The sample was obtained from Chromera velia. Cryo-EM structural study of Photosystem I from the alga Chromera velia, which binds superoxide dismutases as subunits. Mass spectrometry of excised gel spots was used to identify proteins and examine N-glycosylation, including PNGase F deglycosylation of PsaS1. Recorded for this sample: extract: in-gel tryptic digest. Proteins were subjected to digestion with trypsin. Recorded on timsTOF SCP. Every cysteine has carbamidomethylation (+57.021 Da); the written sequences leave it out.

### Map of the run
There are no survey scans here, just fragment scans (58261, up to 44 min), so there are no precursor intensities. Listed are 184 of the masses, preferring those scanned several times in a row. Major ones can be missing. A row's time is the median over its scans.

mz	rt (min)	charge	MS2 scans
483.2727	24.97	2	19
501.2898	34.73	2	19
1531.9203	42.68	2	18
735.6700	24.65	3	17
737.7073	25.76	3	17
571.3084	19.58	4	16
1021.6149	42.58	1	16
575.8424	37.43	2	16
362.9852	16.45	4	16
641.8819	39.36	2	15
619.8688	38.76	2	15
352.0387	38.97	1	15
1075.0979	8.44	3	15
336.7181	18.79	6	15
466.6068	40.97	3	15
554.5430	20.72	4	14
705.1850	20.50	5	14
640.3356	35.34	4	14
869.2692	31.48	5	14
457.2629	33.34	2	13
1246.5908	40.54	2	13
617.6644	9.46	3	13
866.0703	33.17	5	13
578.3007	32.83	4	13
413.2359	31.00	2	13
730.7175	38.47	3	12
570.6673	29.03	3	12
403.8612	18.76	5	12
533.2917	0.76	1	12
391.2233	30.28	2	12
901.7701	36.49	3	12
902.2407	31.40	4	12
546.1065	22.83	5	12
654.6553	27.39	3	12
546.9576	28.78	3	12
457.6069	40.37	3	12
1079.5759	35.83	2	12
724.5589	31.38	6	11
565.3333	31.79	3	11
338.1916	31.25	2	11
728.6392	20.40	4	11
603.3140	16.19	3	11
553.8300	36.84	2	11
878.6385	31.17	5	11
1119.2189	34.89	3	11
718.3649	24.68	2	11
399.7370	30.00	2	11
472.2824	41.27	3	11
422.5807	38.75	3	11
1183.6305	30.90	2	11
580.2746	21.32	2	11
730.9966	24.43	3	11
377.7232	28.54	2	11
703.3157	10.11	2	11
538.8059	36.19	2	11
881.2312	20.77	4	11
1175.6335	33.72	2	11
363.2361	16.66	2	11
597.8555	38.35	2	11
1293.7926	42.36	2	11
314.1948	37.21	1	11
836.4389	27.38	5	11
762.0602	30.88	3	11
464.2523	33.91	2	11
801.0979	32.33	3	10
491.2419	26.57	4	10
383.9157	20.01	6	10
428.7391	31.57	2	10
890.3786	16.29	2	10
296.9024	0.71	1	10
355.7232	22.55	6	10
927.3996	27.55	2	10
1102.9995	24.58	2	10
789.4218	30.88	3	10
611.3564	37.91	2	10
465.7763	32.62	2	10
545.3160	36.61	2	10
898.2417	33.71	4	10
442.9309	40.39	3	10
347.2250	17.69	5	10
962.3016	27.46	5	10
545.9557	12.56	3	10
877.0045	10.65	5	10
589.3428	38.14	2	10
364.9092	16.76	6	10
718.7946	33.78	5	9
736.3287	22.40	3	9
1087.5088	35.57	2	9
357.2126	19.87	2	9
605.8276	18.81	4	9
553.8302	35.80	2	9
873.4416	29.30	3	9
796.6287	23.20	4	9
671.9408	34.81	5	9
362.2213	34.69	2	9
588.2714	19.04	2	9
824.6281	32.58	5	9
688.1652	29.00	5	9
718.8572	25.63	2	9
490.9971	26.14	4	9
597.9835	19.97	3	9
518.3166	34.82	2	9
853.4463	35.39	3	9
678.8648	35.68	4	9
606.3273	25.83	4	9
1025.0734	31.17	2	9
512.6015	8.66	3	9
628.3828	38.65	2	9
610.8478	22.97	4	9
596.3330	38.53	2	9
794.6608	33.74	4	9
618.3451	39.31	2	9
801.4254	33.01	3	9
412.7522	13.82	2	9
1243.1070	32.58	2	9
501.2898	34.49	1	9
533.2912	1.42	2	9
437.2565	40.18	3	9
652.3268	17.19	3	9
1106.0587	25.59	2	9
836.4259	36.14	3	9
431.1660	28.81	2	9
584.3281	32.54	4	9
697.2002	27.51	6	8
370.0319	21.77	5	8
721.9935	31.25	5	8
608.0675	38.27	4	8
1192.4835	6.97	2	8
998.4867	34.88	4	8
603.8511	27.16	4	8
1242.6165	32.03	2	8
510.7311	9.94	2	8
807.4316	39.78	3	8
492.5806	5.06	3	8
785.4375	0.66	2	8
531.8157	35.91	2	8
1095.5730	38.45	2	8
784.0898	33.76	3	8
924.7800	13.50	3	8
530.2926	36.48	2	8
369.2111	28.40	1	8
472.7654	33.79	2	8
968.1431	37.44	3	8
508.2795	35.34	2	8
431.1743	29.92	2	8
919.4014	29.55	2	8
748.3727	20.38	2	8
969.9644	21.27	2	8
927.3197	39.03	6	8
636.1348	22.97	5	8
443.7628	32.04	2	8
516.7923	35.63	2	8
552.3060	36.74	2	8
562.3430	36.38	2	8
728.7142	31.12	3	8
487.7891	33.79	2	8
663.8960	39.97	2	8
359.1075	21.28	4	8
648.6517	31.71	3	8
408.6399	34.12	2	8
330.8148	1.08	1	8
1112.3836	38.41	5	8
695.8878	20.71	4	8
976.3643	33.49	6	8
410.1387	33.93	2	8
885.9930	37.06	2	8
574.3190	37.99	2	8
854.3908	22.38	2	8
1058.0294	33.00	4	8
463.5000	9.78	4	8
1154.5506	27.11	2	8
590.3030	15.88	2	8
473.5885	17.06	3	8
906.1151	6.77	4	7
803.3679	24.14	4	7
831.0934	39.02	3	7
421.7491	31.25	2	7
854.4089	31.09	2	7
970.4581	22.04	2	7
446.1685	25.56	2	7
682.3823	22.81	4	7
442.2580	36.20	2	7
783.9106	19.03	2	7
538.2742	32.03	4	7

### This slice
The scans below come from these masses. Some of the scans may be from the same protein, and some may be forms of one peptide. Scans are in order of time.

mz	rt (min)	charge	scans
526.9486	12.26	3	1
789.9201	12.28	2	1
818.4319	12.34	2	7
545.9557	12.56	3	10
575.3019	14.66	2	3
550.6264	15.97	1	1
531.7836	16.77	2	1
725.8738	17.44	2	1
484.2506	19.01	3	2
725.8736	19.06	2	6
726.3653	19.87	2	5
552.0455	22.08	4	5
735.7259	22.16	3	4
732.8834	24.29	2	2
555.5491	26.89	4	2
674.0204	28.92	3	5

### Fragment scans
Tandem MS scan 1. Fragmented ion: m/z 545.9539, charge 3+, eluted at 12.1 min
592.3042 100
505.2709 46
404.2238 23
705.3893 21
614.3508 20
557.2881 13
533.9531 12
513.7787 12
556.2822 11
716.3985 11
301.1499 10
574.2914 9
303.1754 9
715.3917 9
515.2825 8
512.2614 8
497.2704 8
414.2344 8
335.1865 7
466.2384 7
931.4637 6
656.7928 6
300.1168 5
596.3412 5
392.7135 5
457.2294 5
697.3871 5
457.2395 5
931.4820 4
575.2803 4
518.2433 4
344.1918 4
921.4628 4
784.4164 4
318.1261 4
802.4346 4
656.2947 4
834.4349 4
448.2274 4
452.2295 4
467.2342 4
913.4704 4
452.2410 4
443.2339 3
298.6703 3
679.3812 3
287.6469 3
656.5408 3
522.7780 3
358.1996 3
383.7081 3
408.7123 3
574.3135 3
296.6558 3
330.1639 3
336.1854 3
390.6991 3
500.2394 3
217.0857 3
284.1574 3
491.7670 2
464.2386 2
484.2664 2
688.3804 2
Putative peptide: GKDITVTSELSTTQR
How sure: 0.99
Could also be: n/a
From: photosystem I (psaB, D9IXI4, Chromera velia)
Peak annotations: 303.1754 (y2) | 404.2238 (y3) | 505.2709 (y4) | 592.3042 (y5) | 296.6558 (y5^2) | 705.3893 (y6) | 834.4349 (y7) | 921.4628 (y8) | 301.1499 (b3) | 414.2344 (b4) | 515.2825 (b5) | 614.3508 (b6) | 715.3917 (b7) | 358.1996 (b7^2) | 802.4346 (b8) | 931.4820 (b9) | 466.2384 (b9^2) | 522.7780 (b10^2) | 574.2914 (y5-H2O) | 575.2803 (y5-NH3) | 287.6469 (y5-H2O^2) | 344.1918 (y6-H2O^2) | 408.7123 (y7-H2O^2) | 452.2295 (y8-H2O^2) | 497.2704 (b5-H2O) | 596.3412 (b6-H2O) | 298.6703 (b6-H2O^2) | 697.3871 (b7-H2O) | 784.4164 (b8-H2O) | 392.7135 (b8-H2O^2) | 913.4704 (b9-H2O) | 457.2395 (b9-H2O^2) | 513.7787 (b10-H2O^2) | 557.2881 (b11-H2O^2) | 330.1639 (int DIT)

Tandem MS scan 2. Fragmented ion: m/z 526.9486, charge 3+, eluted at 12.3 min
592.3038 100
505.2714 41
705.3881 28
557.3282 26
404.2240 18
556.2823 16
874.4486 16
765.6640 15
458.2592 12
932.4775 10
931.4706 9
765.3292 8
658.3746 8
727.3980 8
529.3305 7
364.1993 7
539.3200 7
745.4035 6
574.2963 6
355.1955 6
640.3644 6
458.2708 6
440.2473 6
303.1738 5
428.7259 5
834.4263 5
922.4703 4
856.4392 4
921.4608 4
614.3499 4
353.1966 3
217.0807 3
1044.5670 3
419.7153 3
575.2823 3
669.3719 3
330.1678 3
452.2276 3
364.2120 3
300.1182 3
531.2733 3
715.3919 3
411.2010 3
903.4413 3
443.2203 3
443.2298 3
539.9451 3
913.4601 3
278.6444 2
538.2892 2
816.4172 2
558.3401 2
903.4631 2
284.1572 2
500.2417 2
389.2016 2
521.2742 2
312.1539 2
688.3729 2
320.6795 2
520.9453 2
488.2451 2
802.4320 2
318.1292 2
Against scan 1, the neutral mass is about 57.02 Da lighter. Recurring here: that scan's y2, y3, y4, y5, y6, y7 and y8. Shifted by that mass: scan 1's b5 to 458.2592 (b4 here), b6 to 557.3282 (b5 here), b7 to 658.3746 (b6 here), b8 to 745.4035 (b7 here), b9 to 874.4486 (b8 here).
Putative peptide: KDITVTSELSTTQR
How sure: 0.99
Could also be: n/a
From: photosystem I (psaB, D9IXI4, Chromera velia)
Peak annotations: 303.1738 (y2) | 404.2240 (y3) | 505.2714 (y4) | 592.3038 (y5) | 705.3881 (y6) | 353.1966 (y6^2) | 834.4263 (y7) | 921.4608 (y8) | 458.2592 (b4) | 557.3282 (b5) | 658.3746 (b6) | 745.4035 (b7) | 874.4486 (b8) | 488.2451 (y4-NH3) | 574.2963 (y5-H2O) | 575.2823 (y5-NH3) | 816.4172 (y7-H2O) | 452.2276 (y8-H2O^2) | 440.2473 (b4-H2O) | 539.3200 (b5-H2O) | 640.3644 (b6-H2O) | 727.3980 (b7-H2O) | 364.1993 (b7-H2O^2) | 856.4392 (b8-H2O) | 428.7259 (b8-H2O^2) | 529.3305 (a5) | 520.9453 (prec-H2O^3) | 521.2742 (prec-NH3^3) | 217.0807 (int SE) | 300.1182 (int TSE-H2O) | 312.1539 (int DIT-H2O) | 318.1292 (int TSE) | 330.1678 (int DIT) | 389.2016 (int TVTS) | 922.4703 (y8 M+1)

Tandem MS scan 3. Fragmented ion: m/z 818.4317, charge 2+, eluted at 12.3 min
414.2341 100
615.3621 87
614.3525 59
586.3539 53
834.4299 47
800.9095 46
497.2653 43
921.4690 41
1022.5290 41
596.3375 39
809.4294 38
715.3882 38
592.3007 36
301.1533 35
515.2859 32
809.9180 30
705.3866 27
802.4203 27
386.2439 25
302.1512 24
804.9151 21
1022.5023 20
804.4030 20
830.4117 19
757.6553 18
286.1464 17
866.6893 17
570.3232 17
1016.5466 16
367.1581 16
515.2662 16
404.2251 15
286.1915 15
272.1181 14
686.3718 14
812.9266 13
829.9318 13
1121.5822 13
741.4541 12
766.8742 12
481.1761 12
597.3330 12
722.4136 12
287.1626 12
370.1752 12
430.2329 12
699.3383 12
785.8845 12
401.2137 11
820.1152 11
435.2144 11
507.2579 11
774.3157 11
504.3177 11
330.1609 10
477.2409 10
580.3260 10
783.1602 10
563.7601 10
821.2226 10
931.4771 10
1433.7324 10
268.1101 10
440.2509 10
The same neutral mass as scan 1, in a different charge state and at about the same time. Shared peaks include scan 1's b7, b8, b9, y3, y5, y6, y7 and y8.
Putative peptide: GKDITVTSELSTTQR
How sure: 0.99
Could also be: n/a
From: photosystem I (psaB, D9IXI4, Chromera velia)
Peak annotations: 404.2251 (y3) | 592.3007 (y5) | 705.3866 (y6) | 834.4299 (y7) | 921.4690 (y8) | 1022.5023 (y9) | 1121.5822 (y10) | 301.1533 (b3) | 414.2341 (b4) | 515.2859 (b5) | 614.3525 (b6) | 715.3882 (b7) | 802.4203 (b8) | 931.4771 (b9) | 286.1464 (y2-NH3) | 1433.7324 (y13-NH3) | 497.2653 (b5-H2O) | 596.3375 (b6-H2O) | 597.3330 (b6-NH3) | 586.3539 (a6) | 809.4294 (prec-H2O^2) | 809.9180 (prec-NH3^2)

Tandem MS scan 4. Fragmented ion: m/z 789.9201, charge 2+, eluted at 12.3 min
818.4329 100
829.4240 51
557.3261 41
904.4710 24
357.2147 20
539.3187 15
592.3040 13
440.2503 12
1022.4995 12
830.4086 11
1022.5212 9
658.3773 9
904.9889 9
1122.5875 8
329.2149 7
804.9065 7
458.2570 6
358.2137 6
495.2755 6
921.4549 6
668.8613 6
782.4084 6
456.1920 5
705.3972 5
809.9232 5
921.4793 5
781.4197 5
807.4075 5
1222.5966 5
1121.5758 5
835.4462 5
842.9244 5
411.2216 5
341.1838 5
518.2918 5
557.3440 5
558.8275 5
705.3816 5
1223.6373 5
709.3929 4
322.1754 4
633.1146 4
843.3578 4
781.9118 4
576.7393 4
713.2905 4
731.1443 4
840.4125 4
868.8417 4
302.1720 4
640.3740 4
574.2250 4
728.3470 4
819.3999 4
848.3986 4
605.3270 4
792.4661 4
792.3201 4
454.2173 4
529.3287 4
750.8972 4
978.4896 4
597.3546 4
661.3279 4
The same neutral mass as scan 2, at another charge and at about the same time. Shared peaks include scan 2's b4, b5, b6, y5, y6 and y8.
Putative peptide: KDITVTSELSTTQR
How sure: 0.90
Could also be: n/a
From: photosystem I (psaB, D9IXI4, Chromera velia)
Peak annotations: 592.3040 (y5) | 705.3816 (y6) | 921.4549 (y8) | 1022.5212 (y9) | 1121.5758 (y10) | 357.2147 (b3) | 458.2570 (b4) | 557.3261 (b5) | 658.3773 (b6) | 440.2503 (b4-H2O) | 539.3187 (b5-H2O) | 640.3740 (b6-H2O) | 329.2149 (a3) | 529.3287 (a5) | 781.4197 (prec-NH3^2) | 302.1720 (int TVT)

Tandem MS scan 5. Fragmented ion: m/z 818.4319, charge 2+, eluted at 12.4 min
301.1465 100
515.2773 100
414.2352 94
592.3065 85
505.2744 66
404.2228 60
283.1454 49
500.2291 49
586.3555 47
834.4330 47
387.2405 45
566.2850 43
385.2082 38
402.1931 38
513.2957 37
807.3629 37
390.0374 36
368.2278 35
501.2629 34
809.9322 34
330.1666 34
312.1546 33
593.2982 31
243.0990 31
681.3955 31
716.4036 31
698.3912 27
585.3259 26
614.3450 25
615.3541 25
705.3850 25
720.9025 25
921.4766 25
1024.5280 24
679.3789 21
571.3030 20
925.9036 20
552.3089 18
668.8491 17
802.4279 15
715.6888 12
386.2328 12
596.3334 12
The same precursor as scan 3 and at about the same time. Shared peaks include scan 3's b5, b6, b8, y3, y5, y6, y7 and y8.
Putative peptide: GKDITVTSELSTTQR
How sure: 0.99
Could also be: n/a
From: photosystem I (psaB, D9IXI4, Chromera velia)
Peak annotations: 404.2228 (y3) | 505.2744 (y4) | 592.3065 (y5) | 705.3850 (y6) | 834.4330 (y7) | 921.4766 (y8) | 301.1465 (b3) | 414.2352 (b4) | 515.2773 (b5) | 614.3450 (b6) | 802.4279 (b8) | 283.1454 (b3-H2O) | 596.3334 (b6-H2O) | 586.3555 (a6) | 809.9322 (prec-NH3^2) | 312.1546 (int DIT-H2O) | 330.1666 (int DIT)

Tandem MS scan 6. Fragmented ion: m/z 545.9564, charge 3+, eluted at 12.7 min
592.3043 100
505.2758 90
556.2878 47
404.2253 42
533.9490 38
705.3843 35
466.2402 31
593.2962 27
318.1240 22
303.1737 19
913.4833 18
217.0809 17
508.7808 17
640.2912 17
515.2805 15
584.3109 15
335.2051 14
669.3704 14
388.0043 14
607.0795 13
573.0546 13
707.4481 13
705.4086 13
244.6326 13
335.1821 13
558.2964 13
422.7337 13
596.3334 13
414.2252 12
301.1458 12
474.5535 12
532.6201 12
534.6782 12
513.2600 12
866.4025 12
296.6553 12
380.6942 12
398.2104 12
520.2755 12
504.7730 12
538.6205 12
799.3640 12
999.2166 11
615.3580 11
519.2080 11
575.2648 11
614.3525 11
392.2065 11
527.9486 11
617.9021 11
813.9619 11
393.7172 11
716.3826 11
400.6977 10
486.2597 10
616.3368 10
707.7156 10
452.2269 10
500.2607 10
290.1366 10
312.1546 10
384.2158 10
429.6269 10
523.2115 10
The same neutral mass as scan 3, at another charge and at about the same time. The peaks in common include that scan's b3, b5, b6, y3, y5 and y6.
Putative peptide: GKDITVTSELSTTQR
How sure: 0.99
Could also be: n/a
From: photosystem I (psaB, D9IXI4, Chromera velia)
Peak annotations: 303.1737 (y2) | 404.2253 (y3) | 505.2758 (y4) | 592.3043 (y5) | 296.6553 (y5^2) | 705.3843 (y6) | 301.1458 (b3) | 515.2805 (b5) | 614.3525 (b6) | 466.2402 (b9^2) | 452.2269 (y8-H2O^2) | 596.3334 (b6-H2O) | 290.1366 (int STT)

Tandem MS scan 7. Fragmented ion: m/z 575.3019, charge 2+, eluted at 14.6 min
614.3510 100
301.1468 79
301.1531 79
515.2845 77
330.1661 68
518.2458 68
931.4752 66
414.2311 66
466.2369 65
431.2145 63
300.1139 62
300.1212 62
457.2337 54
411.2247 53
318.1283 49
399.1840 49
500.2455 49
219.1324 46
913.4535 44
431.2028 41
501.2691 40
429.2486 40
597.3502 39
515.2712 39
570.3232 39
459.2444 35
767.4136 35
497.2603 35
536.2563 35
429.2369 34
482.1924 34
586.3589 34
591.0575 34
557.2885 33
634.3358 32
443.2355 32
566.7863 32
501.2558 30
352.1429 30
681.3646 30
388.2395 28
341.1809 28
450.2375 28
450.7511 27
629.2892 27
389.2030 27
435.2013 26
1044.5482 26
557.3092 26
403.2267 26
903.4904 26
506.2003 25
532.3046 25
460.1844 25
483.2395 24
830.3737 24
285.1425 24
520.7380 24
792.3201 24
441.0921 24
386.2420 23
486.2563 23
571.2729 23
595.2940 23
Compared with scan 1, this peptide measures about 486.25 Da lighter. Recurring here: that scan's b3, b4, b5, b6, b9 and b9^2. Moved by the same mass: scan 1's y6 to 219.1324 (y2 here), y8 to 435.2013 (y4 here).
Putative peptide: GKDITVTSELS
How sure: 0.99
Could also be: n/a
From: photosystem I (psaB, D9IXI4, Chromera velia)
Peak annotations: 219.1324 (y2) | 435.2013 (y4) | 536.2563 (y5) | 301.1531 (b3) | 414.2311 (b4) | 515.2845 (b5) | 614.3510 (b6) | 931.4752 (b9) | 466.2369 (b9^2) | 1044.5482 (b10) | 330.1661 (y3-H2O) | 518.2458 (y5-H2O) | 913.4535 (b9-H2O) | 457.2337 (b9-H2O^2) | 566.7863 (prec-NH3^2) | 318.1283 (int TSE) | 389.2030 (int TVTS) | 431.2145 (int TSEL)

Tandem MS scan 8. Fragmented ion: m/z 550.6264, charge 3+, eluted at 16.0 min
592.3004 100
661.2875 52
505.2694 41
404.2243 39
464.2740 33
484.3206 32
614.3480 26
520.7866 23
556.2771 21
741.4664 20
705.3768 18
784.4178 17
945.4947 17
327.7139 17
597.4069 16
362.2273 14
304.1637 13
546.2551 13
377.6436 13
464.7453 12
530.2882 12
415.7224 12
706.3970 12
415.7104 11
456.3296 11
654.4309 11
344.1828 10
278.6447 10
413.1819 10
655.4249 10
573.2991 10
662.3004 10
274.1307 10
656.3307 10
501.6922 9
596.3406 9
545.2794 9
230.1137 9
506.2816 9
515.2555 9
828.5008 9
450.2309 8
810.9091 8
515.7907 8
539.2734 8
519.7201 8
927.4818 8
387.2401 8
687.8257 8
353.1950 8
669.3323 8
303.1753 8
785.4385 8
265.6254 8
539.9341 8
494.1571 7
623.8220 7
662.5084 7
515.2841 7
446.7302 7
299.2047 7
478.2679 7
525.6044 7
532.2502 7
Against scan 5, this peptide measures about 14.01 Da heavier. The peaks in common include that scan's b5, b6, y3, y4, y5 and y6.
Putative peptide: GKDITVTSE[Methyl]LSTTQR
How sure: 0.90
Could also be: n/a
From: photosystem I (psaB, D9IXI4, Chromera velia)
Peak annotations: 303.1753 (y2) | 404.2243 (y3) | 505.2694 (y4) | 592.3004 (y5) | 705.3768 (y6) | 353.1950 (y6^2) | 515.2841 (b5) | 614.3480 (b6) | 945.4947 (b9) | 573.2991 (b11^2) | 623.8220 (b12^2) | 415.7224 (y7-H2O^2) | 596.3406 (b6-H2O) | 784.4178 (b8-H2O) | 927.4818 (b9-H2O) | 520.7866 (b10-H2O^2)

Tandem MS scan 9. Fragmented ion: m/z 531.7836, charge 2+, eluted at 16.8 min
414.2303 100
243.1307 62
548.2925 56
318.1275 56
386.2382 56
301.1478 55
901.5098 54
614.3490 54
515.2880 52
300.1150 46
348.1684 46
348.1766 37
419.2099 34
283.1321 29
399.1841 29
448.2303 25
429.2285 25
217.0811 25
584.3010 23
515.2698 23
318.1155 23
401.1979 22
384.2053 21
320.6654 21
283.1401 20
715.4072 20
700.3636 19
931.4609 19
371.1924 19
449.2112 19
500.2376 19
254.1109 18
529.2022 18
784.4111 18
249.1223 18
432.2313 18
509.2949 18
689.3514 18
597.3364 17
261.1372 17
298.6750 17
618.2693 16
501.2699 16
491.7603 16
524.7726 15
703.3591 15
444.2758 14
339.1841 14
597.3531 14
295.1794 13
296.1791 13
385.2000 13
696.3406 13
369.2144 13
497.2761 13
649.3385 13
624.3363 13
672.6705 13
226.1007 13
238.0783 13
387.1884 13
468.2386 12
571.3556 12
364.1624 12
Relative to scan 7, this peptide measures about 87.04 Da lighter. Recurring here: that scan's b3, b4, b5, b6 and b9.
Putative peptide: GKDITVTSEL
How sure: 0.95
Could also be: n/a
From: photosystem I (psaB, D9IXI4, Chromera velia)
Peak annotations: 348.1766 (y3) | 548.2925 (y5) | 649.3385 (y6) | 301.1478 (b3) | 414.2303 (b4) | 515.2880 (b5) | 614.3490 (b6) | 715.4072 (b7) | 931.4609 (b9) | 243.1307 (y2-H2O) | 283.1401 (b3-H2O) | 497.2761 (b5-H2O) | 298.6750 (b6-H2O^2) | 784.4111 (b8-H2O) | 386.2382 (a4) | 318.1275 (int TSE)

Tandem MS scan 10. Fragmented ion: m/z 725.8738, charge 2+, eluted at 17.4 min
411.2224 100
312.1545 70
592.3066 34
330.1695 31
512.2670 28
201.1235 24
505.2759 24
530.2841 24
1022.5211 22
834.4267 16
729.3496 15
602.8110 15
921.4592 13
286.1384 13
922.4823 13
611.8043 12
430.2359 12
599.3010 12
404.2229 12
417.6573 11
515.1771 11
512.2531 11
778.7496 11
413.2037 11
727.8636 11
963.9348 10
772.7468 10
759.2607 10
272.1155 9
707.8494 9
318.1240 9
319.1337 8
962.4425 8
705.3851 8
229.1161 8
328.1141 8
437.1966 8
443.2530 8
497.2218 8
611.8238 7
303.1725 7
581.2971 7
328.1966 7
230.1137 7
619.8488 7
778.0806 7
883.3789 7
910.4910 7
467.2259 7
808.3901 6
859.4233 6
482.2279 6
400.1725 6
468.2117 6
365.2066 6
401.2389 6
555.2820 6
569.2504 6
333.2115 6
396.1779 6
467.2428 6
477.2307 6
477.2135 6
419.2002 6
Relative to scan 2, the neutral mass is about 128.09 Da lighter. Shared peaks include scan 2's y2, y3, y4, y5, y6, y7 and y8. Moved by the same mass: that scan's b4 to 330.1695 (b3 here), b6 to 530.2841 (b5 here).
Putative peptide: DITVTSELSTTQR
How sure: 0.99
Could also be: n/a
From: photosystem I (psaB, D9IXI4, Chromera velia)
Peak annotations: 303.1725 (y2) | 404.2229 (y3) | 505.2759 (y4) | 592.3066 (y5) | 705.3851 (y6) | 834.4267 (y7) | 921.4592 (y8) | 1022.5211 (y9) | 611.8238 (y11^2) | 229.1161 (b2) | 330.1695 (b3) | 530.2841 (b5) | 602.8110 (y11-H2O^2) | 312.1545 (b3-H2O) | 411.2224 (b4-H2O) | 512.2670 (b5-H2O) | 599.3010 (b6-H2O) | 201.1235 (a2) | 230.1137 (int TQ)

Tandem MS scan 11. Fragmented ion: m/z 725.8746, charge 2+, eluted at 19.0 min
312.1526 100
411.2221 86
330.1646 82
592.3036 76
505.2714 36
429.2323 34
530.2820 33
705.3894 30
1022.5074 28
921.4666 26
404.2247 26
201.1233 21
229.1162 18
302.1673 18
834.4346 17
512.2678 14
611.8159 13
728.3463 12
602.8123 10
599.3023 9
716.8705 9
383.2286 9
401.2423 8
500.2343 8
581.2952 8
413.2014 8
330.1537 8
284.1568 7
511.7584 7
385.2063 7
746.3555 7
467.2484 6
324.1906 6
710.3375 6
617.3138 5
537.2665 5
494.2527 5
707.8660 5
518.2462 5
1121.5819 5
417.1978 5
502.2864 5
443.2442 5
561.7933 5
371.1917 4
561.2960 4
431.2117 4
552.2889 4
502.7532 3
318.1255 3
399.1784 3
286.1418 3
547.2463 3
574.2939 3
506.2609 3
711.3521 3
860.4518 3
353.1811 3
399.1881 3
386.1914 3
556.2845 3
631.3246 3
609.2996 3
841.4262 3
Same precursor as scan 10, but 2 min later. Recurring here: scan 10's y3, y4, y5, y6, y7, y8, y9 and y11^2.
Putative peptide: DITVTSELSTTQR
How sure: 0.99
Could also be: n/a
From: photosystem I (psaB, D9IXI4, Chromera velia)
Peak annotations: 404.2247 (y3) | 505.2714 (y4) | 592.3036 (y5) | 705.3894 (y6) | 834.4346 (y7) | 921.4666 (y8) | 1022.5074 (y9) | 511.7584 (y9^2) | 1121.5819 (y10) | 561.2960 (y10^2) | 611.8159 (y11^2) | 229.1162 (b2) | 330.1646 (b3) | 429.2323 (b4) | 530.2820 (b5) | 617.3138 (b6) | 746.3555 (b7) | 574.2939 (y5-H2O) | 502.7532 (y9-H2O^2) | 552.2889 (y10-H2O^2) | 602.8123 (y11-H2O^2) | 312.1526 (b3-H2O) | 411.2221 (b4-H2O) | 512.2678 (b5-H2O) | 599.3023 (b6-H2O) | 728.3463 (b7-H2O) | 841.4262 (b8-H2O) | 201.1233 (a2) | 302.1673 (a3) | 502.2864 (a5) | 716.8705 (prec-H2O^2) | 417.1978 (int VTSE) | 431.2117 (int TSEL) | 561.7933 (y10^2 M+1)

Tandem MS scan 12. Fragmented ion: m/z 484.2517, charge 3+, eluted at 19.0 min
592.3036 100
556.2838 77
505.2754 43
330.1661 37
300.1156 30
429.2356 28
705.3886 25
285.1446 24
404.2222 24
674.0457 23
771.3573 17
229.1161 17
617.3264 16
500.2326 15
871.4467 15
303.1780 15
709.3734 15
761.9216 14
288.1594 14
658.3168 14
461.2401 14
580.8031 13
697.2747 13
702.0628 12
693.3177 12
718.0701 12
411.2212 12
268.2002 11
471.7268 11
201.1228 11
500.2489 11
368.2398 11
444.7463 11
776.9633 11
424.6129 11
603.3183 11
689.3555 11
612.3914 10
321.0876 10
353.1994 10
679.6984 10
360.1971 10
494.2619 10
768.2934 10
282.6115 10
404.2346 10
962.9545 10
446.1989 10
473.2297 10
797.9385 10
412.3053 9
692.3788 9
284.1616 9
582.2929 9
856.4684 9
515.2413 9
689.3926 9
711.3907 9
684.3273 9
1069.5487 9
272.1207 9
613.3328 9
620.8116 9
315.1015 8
Same neutral mass as scan 10, at another charge, but 2 min later. The peaks in common include scan 10's b2, b3, y2, y3, y4, y5 and y6.
Putative peptide: DITVTSELSTTQR
How sure: 0.99
Could also be: n/a
From: photosystem I (psaB, D9IXI4, Chromera velia)
Peak annotations: 303.1780 (y2) | 404.2222 (y3) | 505.2754 (y4) | 592.3036 (y5) | 705.3886 (y6) | 353.1994 (y6^2) | 461.2401 (y8^2) | 229.1161 (b2) | 330.1661 (b3) | 429.2356 (b4) | 617.3264 (b6) | 411.2212 (b4-H2O) | 201.1228 (a2)

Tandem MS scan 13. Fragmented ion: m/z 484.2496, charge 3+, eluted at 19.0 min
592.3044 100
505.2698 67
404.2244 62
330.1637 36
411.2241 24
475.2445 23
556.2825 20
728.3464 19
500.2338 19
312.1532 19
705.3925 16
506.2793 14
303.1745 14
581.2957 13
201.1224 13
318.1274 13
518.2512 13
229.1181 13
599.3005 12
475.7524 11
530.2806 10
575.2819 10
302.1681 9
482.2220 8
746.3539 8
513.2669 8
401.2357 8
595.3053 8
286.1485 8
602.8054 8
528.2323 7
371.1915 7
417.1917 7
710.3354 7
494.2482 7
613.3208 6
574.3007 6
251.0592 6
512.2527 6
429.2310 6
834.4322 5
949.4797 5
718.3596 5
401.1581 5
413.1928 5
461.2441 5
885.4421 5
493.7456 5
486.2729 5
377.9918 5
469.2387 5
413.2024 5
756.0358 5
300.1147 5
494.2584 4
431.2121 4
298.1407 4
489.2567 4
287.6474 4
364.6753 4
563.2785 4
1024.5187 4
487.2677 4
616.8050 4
The same neutral mass as scan 10, at another charge, but 2 min later. Shared peaks include scan 10's b3, b5, y2, y3, y4, y5, y6 and y7.
Putative peptide: DITVTSELSTTQR
How sure: 0.99
Could also be: n/a
From: photosystem I (psaB, D9IXI4, Chromera velia)
Peak annotations: 303.1745 (y2) | 404.2244 (y3) | 505.2698 (y4) | 592.3044 (y5) | 705.3925 (y6) | 834.4322 (y7) | 461.2441 (y8^2) | 229.1181 (b2) | 330.1637 (b3) | 429.2310 (b4) | 530.2806 (b5) | 746.3539 (b7) | 286.1485 (y2-NH3) | 487.2677 (y4-H2O) | 574.3007 (y5-H2O) | 575.2819 (y5-NH3) | 287.6474 (y5-H2O^2) | 602.8054 (y11-H2O^2) | 312.1532 (b3-H2O) | 411.2241 (b4-H2O) | 599.3005 (b6-H2O) | 728.3464 (b7-H2O) | 201.1224 (a2) | 302.1681 (a3) | 401.2357 (a4) | 718.3596 (a7) | 318.1274 (int TSE) | 431.2121 (int TSEL)

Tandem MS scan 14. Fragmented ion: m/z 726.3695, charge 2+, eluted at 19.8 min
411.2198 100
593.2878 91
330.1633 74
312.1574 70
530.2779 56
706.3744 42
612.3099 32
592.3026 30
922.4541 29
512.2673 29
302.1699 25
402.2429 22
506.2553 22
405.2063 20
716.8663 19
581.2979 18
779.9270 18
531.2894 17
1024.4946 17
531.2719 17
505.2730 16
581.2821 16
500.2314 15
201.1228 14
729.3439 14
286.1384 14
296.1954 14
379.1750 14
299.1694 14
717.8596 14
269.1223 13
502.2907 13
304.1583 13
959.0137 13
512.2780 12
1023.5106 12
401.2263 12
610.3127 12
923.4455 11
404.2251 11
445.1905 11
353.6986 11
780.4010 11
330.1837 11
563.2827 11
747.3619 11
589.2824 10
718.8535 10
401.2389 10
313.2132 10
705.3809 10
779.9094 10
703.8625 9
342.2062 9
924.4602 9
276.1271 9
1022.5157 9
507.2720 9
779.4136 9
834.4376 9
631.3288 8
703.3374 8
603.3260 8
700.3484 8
Against scan 11, the neutral mass is about 0.99 Da heavier. Recurring here: that scan's b3 and b5. Shifted by that mass: that scan's y3 to 405.2063, y4 to 506.2553, y5 to 593.2878, y6 to 706.3744, y8 to 922.4541.
Putative peptide: DITVTSELSTTQ[Deamidated]R
How sure: 0.90
Could also be: DITVTSELSTTQR at M+1 [0.05]
From: photosystem I (psaB, D9IXI4, Chromera velia)
Peak annotations (best match): 304.1583 (y2) | 405.2063 (y3) | 506.2553 (y4) | 593.2878 (y5) | 706.3744 (y6) | 922.4541 (y8) | 1023.5106 (y9) | 612.3099 (y11^2) | 330.1633 (b3) | 530.2779 (b5) | 312.1574 (b3-H2O) | 411.2198 (b4-H2O) | 512.2673 (b5-H2O) | 201.1228 (a2) | 302.1699 (a3) | 717.8596 (prec-NH3^2)

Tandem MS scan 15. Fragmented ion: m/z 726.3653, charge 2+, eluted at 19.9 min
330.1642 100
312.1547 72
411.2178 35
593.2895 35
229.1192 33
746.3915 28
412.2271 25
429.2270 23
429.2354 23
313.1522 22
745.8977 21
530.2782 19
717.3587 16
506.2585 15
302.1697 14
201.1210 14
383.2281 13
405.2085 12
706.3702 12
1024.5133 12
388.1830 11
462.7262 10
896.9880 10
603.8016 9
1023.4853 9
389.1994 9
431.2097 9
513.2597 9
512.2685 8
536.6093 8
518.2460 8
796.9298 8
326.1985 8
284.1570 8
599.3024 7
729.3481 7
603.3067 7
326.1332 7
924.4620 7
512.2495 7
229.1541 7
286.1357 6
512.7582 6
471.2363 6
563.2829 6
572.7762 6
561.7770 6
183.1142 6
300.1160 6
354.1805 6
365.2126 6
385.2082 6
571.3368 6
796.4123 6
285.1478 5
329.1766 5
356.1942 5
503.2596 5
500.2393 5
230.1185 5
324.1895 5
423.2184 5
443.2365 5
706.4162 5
Same precursor as scan 14 and at about the same time. Recurring here: that scan's b3, b5, y3, y4, y5 and y6.
Putative peptide: DITVTSELSTTQ[Deamidated]R
How sure: 0.95
Could also be: n/a
From: photosystem I (psaB, D9IXI4, Chromera velia)
Peak annotations: 405.2085 (y3) | 506.2585 (y4) | 593.2895 (y5) | 706.3702 (y6) | 1023.4853 (y9) | 512.2495 (y9^2) | 561.7770 (y10^2) | 229.1192 (b2) | 330.1642 (b3) | 429.2354 (b4) | 530.2782 (b5) | 388.1830 (y3-NH3) | 603.3067 (y11-H2O^2) | 603.8016 (y11-NH3^2) | 312.1547 (b3-H2O) | 411.2178 (b4-H2O) | 512.2685 (b5-H2O) | 599.3024 (b6-H2O) | 201.1210 (a2) | 302.1697 (a3) | 717.3587 (prec-H2O^2) | 389.1994 (int TVTS) | 431.2097 (int TSEL)

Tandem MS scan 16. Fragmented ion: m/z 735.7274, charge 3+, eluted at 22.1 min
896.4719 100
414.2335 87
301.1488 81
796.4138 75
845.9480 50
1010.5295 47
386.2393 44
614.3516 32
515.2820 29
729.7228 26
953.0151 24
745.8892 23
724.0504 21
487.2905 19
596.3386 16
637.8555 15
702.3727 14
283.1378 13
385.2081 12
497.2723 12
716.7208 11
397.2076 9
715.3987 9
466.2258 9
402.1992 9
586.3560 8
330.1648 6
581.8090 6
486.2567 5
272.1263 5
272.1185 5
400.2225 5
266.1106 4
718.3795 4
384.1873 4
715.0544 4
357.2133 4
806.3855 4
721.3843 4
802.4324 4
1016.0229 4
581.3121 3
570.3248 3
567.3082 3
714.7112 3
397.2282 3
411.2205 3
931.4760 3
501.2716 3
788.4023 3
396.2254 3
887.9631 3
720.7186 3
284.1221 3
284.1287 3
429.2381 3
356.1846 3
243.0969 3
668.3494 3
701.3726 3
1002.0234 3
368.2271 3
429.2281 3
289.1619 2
Relative to scan 5, this peptide measures about 569.31 Da heavier. Recurring here: that scan's b3, b4, b5, b6 and b8.
Putative peptide: GKDITVTSELSTTQRLWNR
How sure: 0.99
Could also be: n/a
From: photosystem I (psaB, D9IXI4, Chromera velia)
Peak annotations: 289.1619 (y2) | 581.3121 (y9^2) | 637.8555 (y10^2) | 702.3727 (y11^2) | 745.8892 (y12^2) | 796.4138 (y13^2) | 845.9480 (y14^2) | 896.4719 (y15^2) | 953.0151 (y16^2) | 1010.5295 (y17^2) | 716.7208 (y18^3) | 301.1488 (b3) | 414.2335 (b4) | 515.2820 (b5) | 614.3516 (b6) | 715.3987 (b7) | 802.4324 (b8) | 931.4760 (b9) | 1016.0229 (b18^2) | 887.9631 (y15-NH3^2) | 1002.0234 (y17-NH3^2) | 283.1378 (b3-H2O) | 284.1221 (b3-NH3) | 396.2254 (b4-H2O) | 397.2076 (b4-NH3) | 497.2723 (b5-H2O) | 596.3386 (b6-H2O) | 386.2393 (a4) | 487.2905 (a5) | 586.3560 (a6) | 729.7228 (prec-H2O^3) | 330.1648 (int DIT) | 357.2133 (int KDI) | 429.2381 (int DITV)

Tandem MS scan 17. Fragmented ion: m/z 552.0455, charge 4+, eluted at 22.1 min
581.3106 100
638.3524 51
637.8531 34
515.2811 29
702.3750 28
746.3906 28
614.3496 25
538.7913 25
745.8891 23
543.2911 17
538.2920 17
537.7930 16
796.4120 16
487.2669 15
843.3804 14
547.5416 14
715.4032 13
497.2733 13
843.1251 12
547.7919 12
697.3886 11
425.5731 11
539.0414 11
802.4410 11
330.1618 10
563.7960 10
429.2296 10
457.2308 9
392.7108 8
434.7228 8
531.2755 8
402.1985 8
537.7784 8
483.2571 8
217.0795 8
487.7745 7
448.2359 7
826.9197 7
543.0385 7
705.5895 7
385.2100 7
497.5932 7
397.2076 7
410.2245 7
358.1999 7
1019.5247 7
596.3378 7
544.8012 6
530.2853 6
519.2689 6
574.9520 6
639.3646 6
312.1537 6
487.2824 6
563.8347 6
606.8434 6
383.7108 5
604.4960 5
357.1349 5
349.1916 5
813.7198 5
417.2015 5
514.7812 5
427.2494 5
Same neutral mass as scan 16, in a different charge state and at about the same time. Shared peaks include that scan's b6, b7, b8, y9^2, y10^2, y11^2, y12^2 and y13^2.
Putative peptide: GKDITVTSELSTTQRLWNR
How sure: 0.90
Could also be: n/a
From: photosystem I (psaB, D9IXI4, Chromera velia)
Peak annotations: 487.2669 (y7^2) | 537.7930 (y8^2) | 581.3106 (y9^2) | 637.8531 (y10^2) | 425.5731 (y10^3) | 702.3750 (y11^2) | 745.8891 (y12^2) | 497.5932 (y12^3) | 796.4120 (y13^2) | 531.2755 (y13^3) | 515.2811 (b5) | 614.3496 (b6) | 715.4032 (b7) | 358.1999 (b7^2) | 802.4410 (b8) | 397.2076 (b4-NH3) | 497.2733 (b5-H2O) | 596.3378 (b6-H2O) | 697.3886 (b7-H2O) | 349.1916 (b7-H2O^2) | 392.7108 (b8-H2O^2) | 457.2308 (b9-H2O^2) | 547.5416 (prec-H2O^4) | 547.7919 (prec-NH3^4) | 217.0795 (int SE) | 538.2920 (y8^2 M+1) | 638.3524 (y10^2 M+1) | 746.3906 (y12^2 M+1)

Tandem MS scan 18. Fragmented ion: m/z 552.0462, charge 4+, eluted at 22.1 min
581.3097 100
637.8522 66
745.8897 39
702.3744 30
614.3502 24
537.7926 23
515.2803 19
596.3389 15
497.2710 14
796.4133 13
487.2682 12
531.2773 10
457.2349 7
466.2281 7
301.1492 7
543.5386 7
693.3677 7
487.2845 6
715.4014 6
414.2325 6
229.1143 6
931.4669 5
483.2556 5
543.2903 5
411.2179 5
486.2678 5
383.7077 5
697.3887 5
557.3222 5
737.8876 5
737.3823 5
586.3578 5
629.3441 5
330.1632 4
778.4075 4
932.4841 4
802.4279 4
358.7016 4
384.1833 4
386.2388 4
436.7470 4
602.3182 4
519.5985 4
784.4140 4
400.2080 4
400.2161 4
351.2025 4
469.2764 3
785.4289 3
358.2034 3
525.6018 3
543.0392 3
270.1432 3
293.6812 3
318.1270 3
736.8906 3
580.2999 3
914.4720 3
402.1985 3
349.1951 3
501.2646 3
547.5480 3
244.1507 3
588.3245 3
The same precursor as scan 17 and at about the same time. Recurring here: that scan's y7^2, y8^2, y9^2, y10^2, y11^2, y12^2, y13^2 and y13^3.
Putative peptide: GKDITVTSELSTTQRLWNR
How sure: 0.99
Could also be: n/a
From: photosystem I (psaB, D9IXI4, Chromera velia)
Peak annotations: 588.3245 (y4) | 436.7470 (y6^2) | 487.2682 (y7^2) | 537.7926 (y8^2) | 581.3097 (y9^2) | 637.8522 (y10^2) | 702.3744 (y11^2) | 745.8897 (y12^2) | 796.4133 (y13^2) | 531.2773 (y13^3) | 301.1492 (b3) | 414.2325 (b4) | 515.2803 (b5) | 614.3502 (b6) | 715.4014 (b7) | 358.2034 (b7^2) | 802.4279 (b8) | 931.4669 (b9) | 629.3441 (y10-NH3^2) | 693.3677 (y11-H2O^2) | 736.8906 (y12-H2O^2) | 737.3823 (y12-NH3^2) | 497.2710 (b5-H2O) | 596.3389 (b6-H2O) | 697.3887 (b7-H2O) | 349.1951 (b7-H2O^2) | 784.4140 (b8-H2O) | 457.2349 (b9-H2O^2) | 386.2388 (a4) | 487.2845 (a5) | 586.3578 (a6) | 547.5480 (prec-H2O^4) | 318.1270 (int TSE) | 330.1632 (int DIT) | 737.8876 (y12-NH3^2 M+1)

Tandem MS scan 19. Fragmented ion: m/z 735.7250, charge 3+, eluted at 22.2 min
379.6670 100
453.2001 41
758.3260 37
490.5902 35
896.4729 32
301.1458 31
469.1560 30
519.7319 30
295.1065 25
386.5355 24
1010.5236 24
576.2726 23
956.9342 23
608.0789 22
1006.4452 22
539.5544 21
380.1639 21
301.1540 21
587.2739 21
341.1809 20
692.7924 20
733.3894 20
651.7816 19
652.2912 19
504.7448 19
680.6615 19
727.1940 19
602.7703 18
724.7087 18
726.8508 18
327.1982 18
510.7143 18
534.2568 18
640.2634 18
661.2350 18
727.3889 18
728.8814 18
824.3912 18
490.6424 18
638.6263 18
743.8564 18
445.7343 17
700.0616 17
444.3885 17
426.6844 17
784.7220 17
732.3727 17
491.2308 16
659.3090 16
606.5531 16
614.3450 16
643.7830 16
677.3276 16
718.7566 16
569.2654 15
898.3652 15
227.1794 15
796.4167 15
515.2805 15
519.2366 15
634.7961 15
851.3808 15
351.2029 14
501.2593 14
Same neutral mass as scan 17, in a different charge state and at about the same time. The peaks in common include scan 17's b5, b6 and y13^2.
Putative peptide: GKDITVTSELSTTQRLWNR
How sure: 0.90
Could also be: n/a
From: photosystem I (psaB, D9IXI4, Chromera velia)
Peak annotations: 796.4167 (y13^2) | 896.4729 (y15^2) | 1010.5236 (y17^2) | 301.1540 (b3) | 515.2805 (b5) | 614.3450 (b6) | 727.3889 (y5-NH3)

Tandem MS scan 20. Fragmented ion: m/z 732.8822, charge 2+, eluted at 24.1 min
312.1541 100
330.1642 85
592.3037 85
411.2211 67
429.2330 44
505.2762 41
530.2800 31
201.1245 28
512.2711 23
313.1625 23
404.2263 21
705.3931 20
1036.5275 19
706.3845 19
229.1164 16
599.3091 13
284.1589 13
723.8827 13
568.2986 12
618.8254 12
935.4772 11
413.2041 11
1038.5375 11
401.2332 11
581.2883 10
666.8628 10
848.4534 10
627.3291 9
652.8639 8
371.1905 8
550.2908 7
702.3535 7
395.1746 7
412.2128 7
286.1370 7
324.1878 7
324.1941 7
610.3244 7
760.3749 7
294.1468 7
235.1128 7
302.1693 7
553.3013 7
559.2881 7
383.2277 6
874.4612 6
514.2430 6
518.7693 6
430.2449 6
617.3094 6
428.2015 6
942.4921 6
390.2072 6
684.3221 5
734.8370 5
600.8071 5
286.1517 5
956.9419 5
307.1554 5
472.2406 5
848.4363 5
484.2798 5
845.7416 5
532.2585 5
Against scan 11, the neutral mass is about 14.02 Da heavier. Shared peaks include scan 11's b3, b4, b5, b6, y3, y4, y5 and y6. Shifted by that mass, divided by the ion's charge: scan 11's b7 to 760.3749, y7 to 848.4534, y8 to 935.4772, y9 to 1036.5275, y9^2 to 518.7693.
Putative peptide: DITVTSE[Methyl]LSTTQR
How sure: 0.90
Could also be: n/a
From: photosystem I (psaB, D9IXI4, Chromera velia)
Peak annotations: 404.2263 (y3) | 505.2762 (y4) | 592.3037 (y5) | 705.3931 (y6) | 848.4534 (y7) | 935.4772 (y8) | 1036.5275 (y9) | 518.7693 (y9^2) | 568.2986 (y10^2) | 618.8254 (y11^2) | 229.1164 (b2) | 330.1642 (b3) | 429.2330 (b4) | 530.2800 (b5) | 617.3094 (b6) | 760.3749 (b7) | 286.1517 (y2-NH3) | 559.2881 (y10-H2O^2) | 666.8628 (y12-NH3^2) | 312.1541 (b3-H2O) | 411.2211 (b4-H2O) | 512.2711 (b5-H2O) | 599.3091 (b6-H2O) | 942.4921 (b9-H2O) | 201.1245 (a2) | 302.1693 (a3) | 723.8827 (prec-H2O^2)

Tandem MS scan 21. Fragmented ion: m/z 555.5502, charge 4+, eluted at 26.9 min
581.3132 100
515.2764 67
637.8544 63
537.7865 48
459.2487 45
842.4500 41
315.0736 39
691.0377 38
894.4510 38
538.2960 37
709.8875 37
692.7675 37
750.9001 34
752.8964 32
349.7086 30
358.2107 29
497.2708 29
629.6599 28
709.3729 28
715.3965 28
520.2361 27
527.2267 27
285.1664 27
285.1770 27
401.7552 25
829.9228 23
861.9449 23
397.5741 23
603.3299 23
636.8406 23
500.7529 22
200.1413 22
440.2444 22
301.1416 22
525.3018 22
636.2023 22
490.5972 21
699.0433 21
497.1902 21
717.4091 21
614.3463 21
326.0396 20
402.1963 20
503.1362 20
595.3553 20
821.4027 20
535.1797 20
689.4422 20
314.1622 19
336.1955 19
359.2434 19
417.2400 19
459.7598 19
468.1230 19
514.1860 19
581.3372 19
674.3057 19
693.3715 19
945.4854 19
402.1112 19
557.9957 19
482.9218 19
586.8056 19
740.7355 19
Putative peptide: GKDITVTSE[Methyl]LSTTQRLWNR
How sure: 0.40
Could also be: n/a
From: photosystem I (psaB, D9IXI4, Chromera velia), if the peptide is right
Peak annotations: 537.7865 (y8^2) | 581.3132 (y9^2) | 637.8544 (y10^2) | 709.3729 (y11^2) | 752.8964 (y12^2) | 515.2764 (b5) | 614.3463 (b6) | 715.3965 (b7) | 945.4854 (b9) | 497.2708 (b5-H2O)

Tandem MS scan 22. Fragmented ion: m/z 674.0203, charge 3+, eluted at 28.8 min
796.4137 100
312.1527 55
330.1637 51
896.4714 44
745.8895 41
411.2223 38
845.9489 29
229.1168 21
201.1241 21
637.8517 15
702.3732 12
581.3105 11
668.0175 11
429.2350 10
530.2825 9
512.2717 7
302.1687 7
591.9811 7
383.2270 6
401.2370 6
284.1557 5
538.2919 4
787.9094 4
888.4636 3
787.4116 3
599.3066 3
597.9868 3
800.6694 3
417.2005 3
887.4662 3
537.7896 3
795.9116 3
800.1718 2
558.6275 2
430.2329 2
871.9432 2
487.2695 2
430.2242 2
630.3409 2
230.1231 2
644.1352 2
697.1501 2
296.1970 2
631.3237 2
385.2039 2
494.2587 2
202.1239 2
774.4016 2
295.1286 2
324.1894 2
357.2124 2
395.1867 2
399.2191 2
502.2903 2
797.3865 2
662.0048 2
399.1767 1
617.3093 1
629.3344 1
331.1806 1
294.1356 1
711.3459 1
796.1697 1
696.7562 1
Against scan 17, this peptide measures about 185.11 Da lighter. The peaks in common include scan 17's y7^2, y8^2, y9^2, y10^2, y11^2, y12^2 and y13^2. Shifted by that mass: that scan's b5 to 330.1637 (b3 here), b6 to 429.2350 (b4 here), b7 to 530.2825 (b5 here).
Putative peptide: DITVTSELSTTQRLWNR
How sure: 0.99
Could also be: n/a
From: photosystem I (psaB, D9IXI4, Chromera velia)
Peak annotations: 487.2695 (y7^2) | 537.7896 (y8^2) | 581.3105 (y9^2) | 637.8517 (y10^2) | 702.3732 (y11^2) | 745.8895 (y12^2) | 796.4137 (y13^2) | 845.9489 (y14^2) | 896.4714 (y15^2) | 597.9868 (y15^3) | 229.1168 (b2) | 330.1637 (b3) | 429.2350 (b4) | 530.2825 (b5) | 617.3093 (b6) | 629.3344 (y10-NH3^2) | 787.4116 (y13-H2O^2) | 887.4662 (y15-H2O^2) | 312.1527 (b3-H2O) | 411.2223 (b4-H2O) | 512.2717 (b5-H2O) | 599.3066 (b6-H2O) | 201.1241 (a2) | 302.1687 (a3) | 401.2370 (a4) | 502.2903 (a5) | 668.0175 (prec-H2O^3) | 417.2005 (int VTSE) | 787.9094 (y13-H2O^2 M+1)

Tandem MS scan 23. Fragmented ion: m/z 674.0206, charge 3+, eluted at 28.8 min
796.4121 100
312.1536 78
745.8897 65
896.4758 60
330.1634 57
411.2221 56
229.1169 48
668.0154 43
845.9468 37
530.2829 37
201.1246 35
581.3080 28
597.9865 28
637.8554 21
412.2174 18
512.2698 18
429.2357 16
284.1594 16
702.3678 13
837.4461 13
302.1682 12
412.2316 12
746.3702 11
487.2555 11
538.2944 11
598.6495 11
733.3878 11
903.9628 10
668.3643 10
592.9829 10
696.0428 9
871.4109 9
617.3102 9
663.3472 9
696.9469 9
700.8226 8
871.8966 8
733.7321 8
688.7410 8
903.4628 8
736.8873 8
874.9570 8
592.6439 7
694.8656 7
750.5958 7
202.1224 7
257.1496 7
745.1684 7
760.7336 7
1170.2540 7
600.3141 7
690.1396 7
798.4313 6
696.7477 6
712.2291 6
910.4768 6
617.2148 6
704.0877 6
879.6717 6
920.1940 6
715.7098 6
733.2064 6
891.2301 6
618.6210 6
Same precursor as scan 22 and at about the same time. Shared peaks include that scan's y9^2, y10^2, y11^2, y12^2, y13^2, y14^2, y15^2 and y15^3.
Putative peptide: DITVTSELSTTQRLWNR
How sure: 0.90
Could also be: n/a
From: photosystem I (psaB, D9IXI4, Chromera velia)
Peak annotations: 581.3080 (y9^2) | 637.8554 (y10^2) | 702.3678 (y11^2) | 745.8897 (y12^2) | 796.4121 (y13^2) | 845.9468 (y14^2) | 896.4758 (y15^2) | 597.9865 (y15^3) | 229.1169 (b2) | 330.1634 (b3) | 429.2357 (b4) | 530.2829 (b5) | 617.3102 (b6) | 746.3702 (b7) | 736.8873 (y12-H2O^2) | 837.4461 (y14-NH3^2) | 312.1536 (b3-H2O) | 411.2221 (b4-H2O) | 512.2698 (b5-H2O) | 201.1246 (a2) | 302.1682 (a3) | 668.0154 (prec-H2O^3)

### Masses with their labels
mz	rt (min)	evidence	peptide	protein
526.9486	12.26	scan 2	KDITVTSELSTTQR	psaB
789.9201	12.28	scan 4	KDITVTSELSTTQR	psaB
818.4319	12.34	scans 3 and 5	GKDITVTSELSTTQR	psaB
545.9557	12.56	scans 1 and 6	GKDITVTSELSTTQR	psaB
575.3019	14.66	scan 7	GKDITVTSELS	psaB
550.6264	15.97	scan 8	GKDITVTSE[Methyl]LSTTQR	psaB
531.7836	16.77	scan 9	GKDITVTSEL	psaB
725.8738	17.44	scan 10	DITVTSELSTTQR	psaB
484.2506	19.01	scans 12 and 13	DITVTSELSTTQR	psaB
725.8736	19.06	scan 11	DITVTSELSTTQR	psaB
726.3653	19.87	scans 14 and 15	DITVTSELSTTQ[Deamidated]R	psaB
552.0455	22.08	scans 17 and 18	GKDITVTSELSTTQRLWNR	psaB
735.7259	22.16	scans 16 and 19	GKDITVTSELSTTQRLWNR	psaB
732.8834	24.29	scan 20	DITVTSE[Methyl]LSTTQR	psaB
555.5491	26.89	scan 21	GKDITVTSE[Methyl]LSTTQRLWNR (only a guess)	psaB, if the peptide is right
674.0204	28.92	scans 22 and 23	DITVTSELSTTQRLWNR	psaB

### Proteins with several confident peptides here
- Scans 1, 2, 3, 4, 5, 6, 7, 8, 9, 10, 11, 12, 13, 14, 15, 16, 17, 18, 19, 20, 22 and 23: 7 peptides of photosystem I (psaB, D9IXI4, Chromera velia). These scans cover residues 320-338 of its 1139 residues. Scan 21 may belong here too.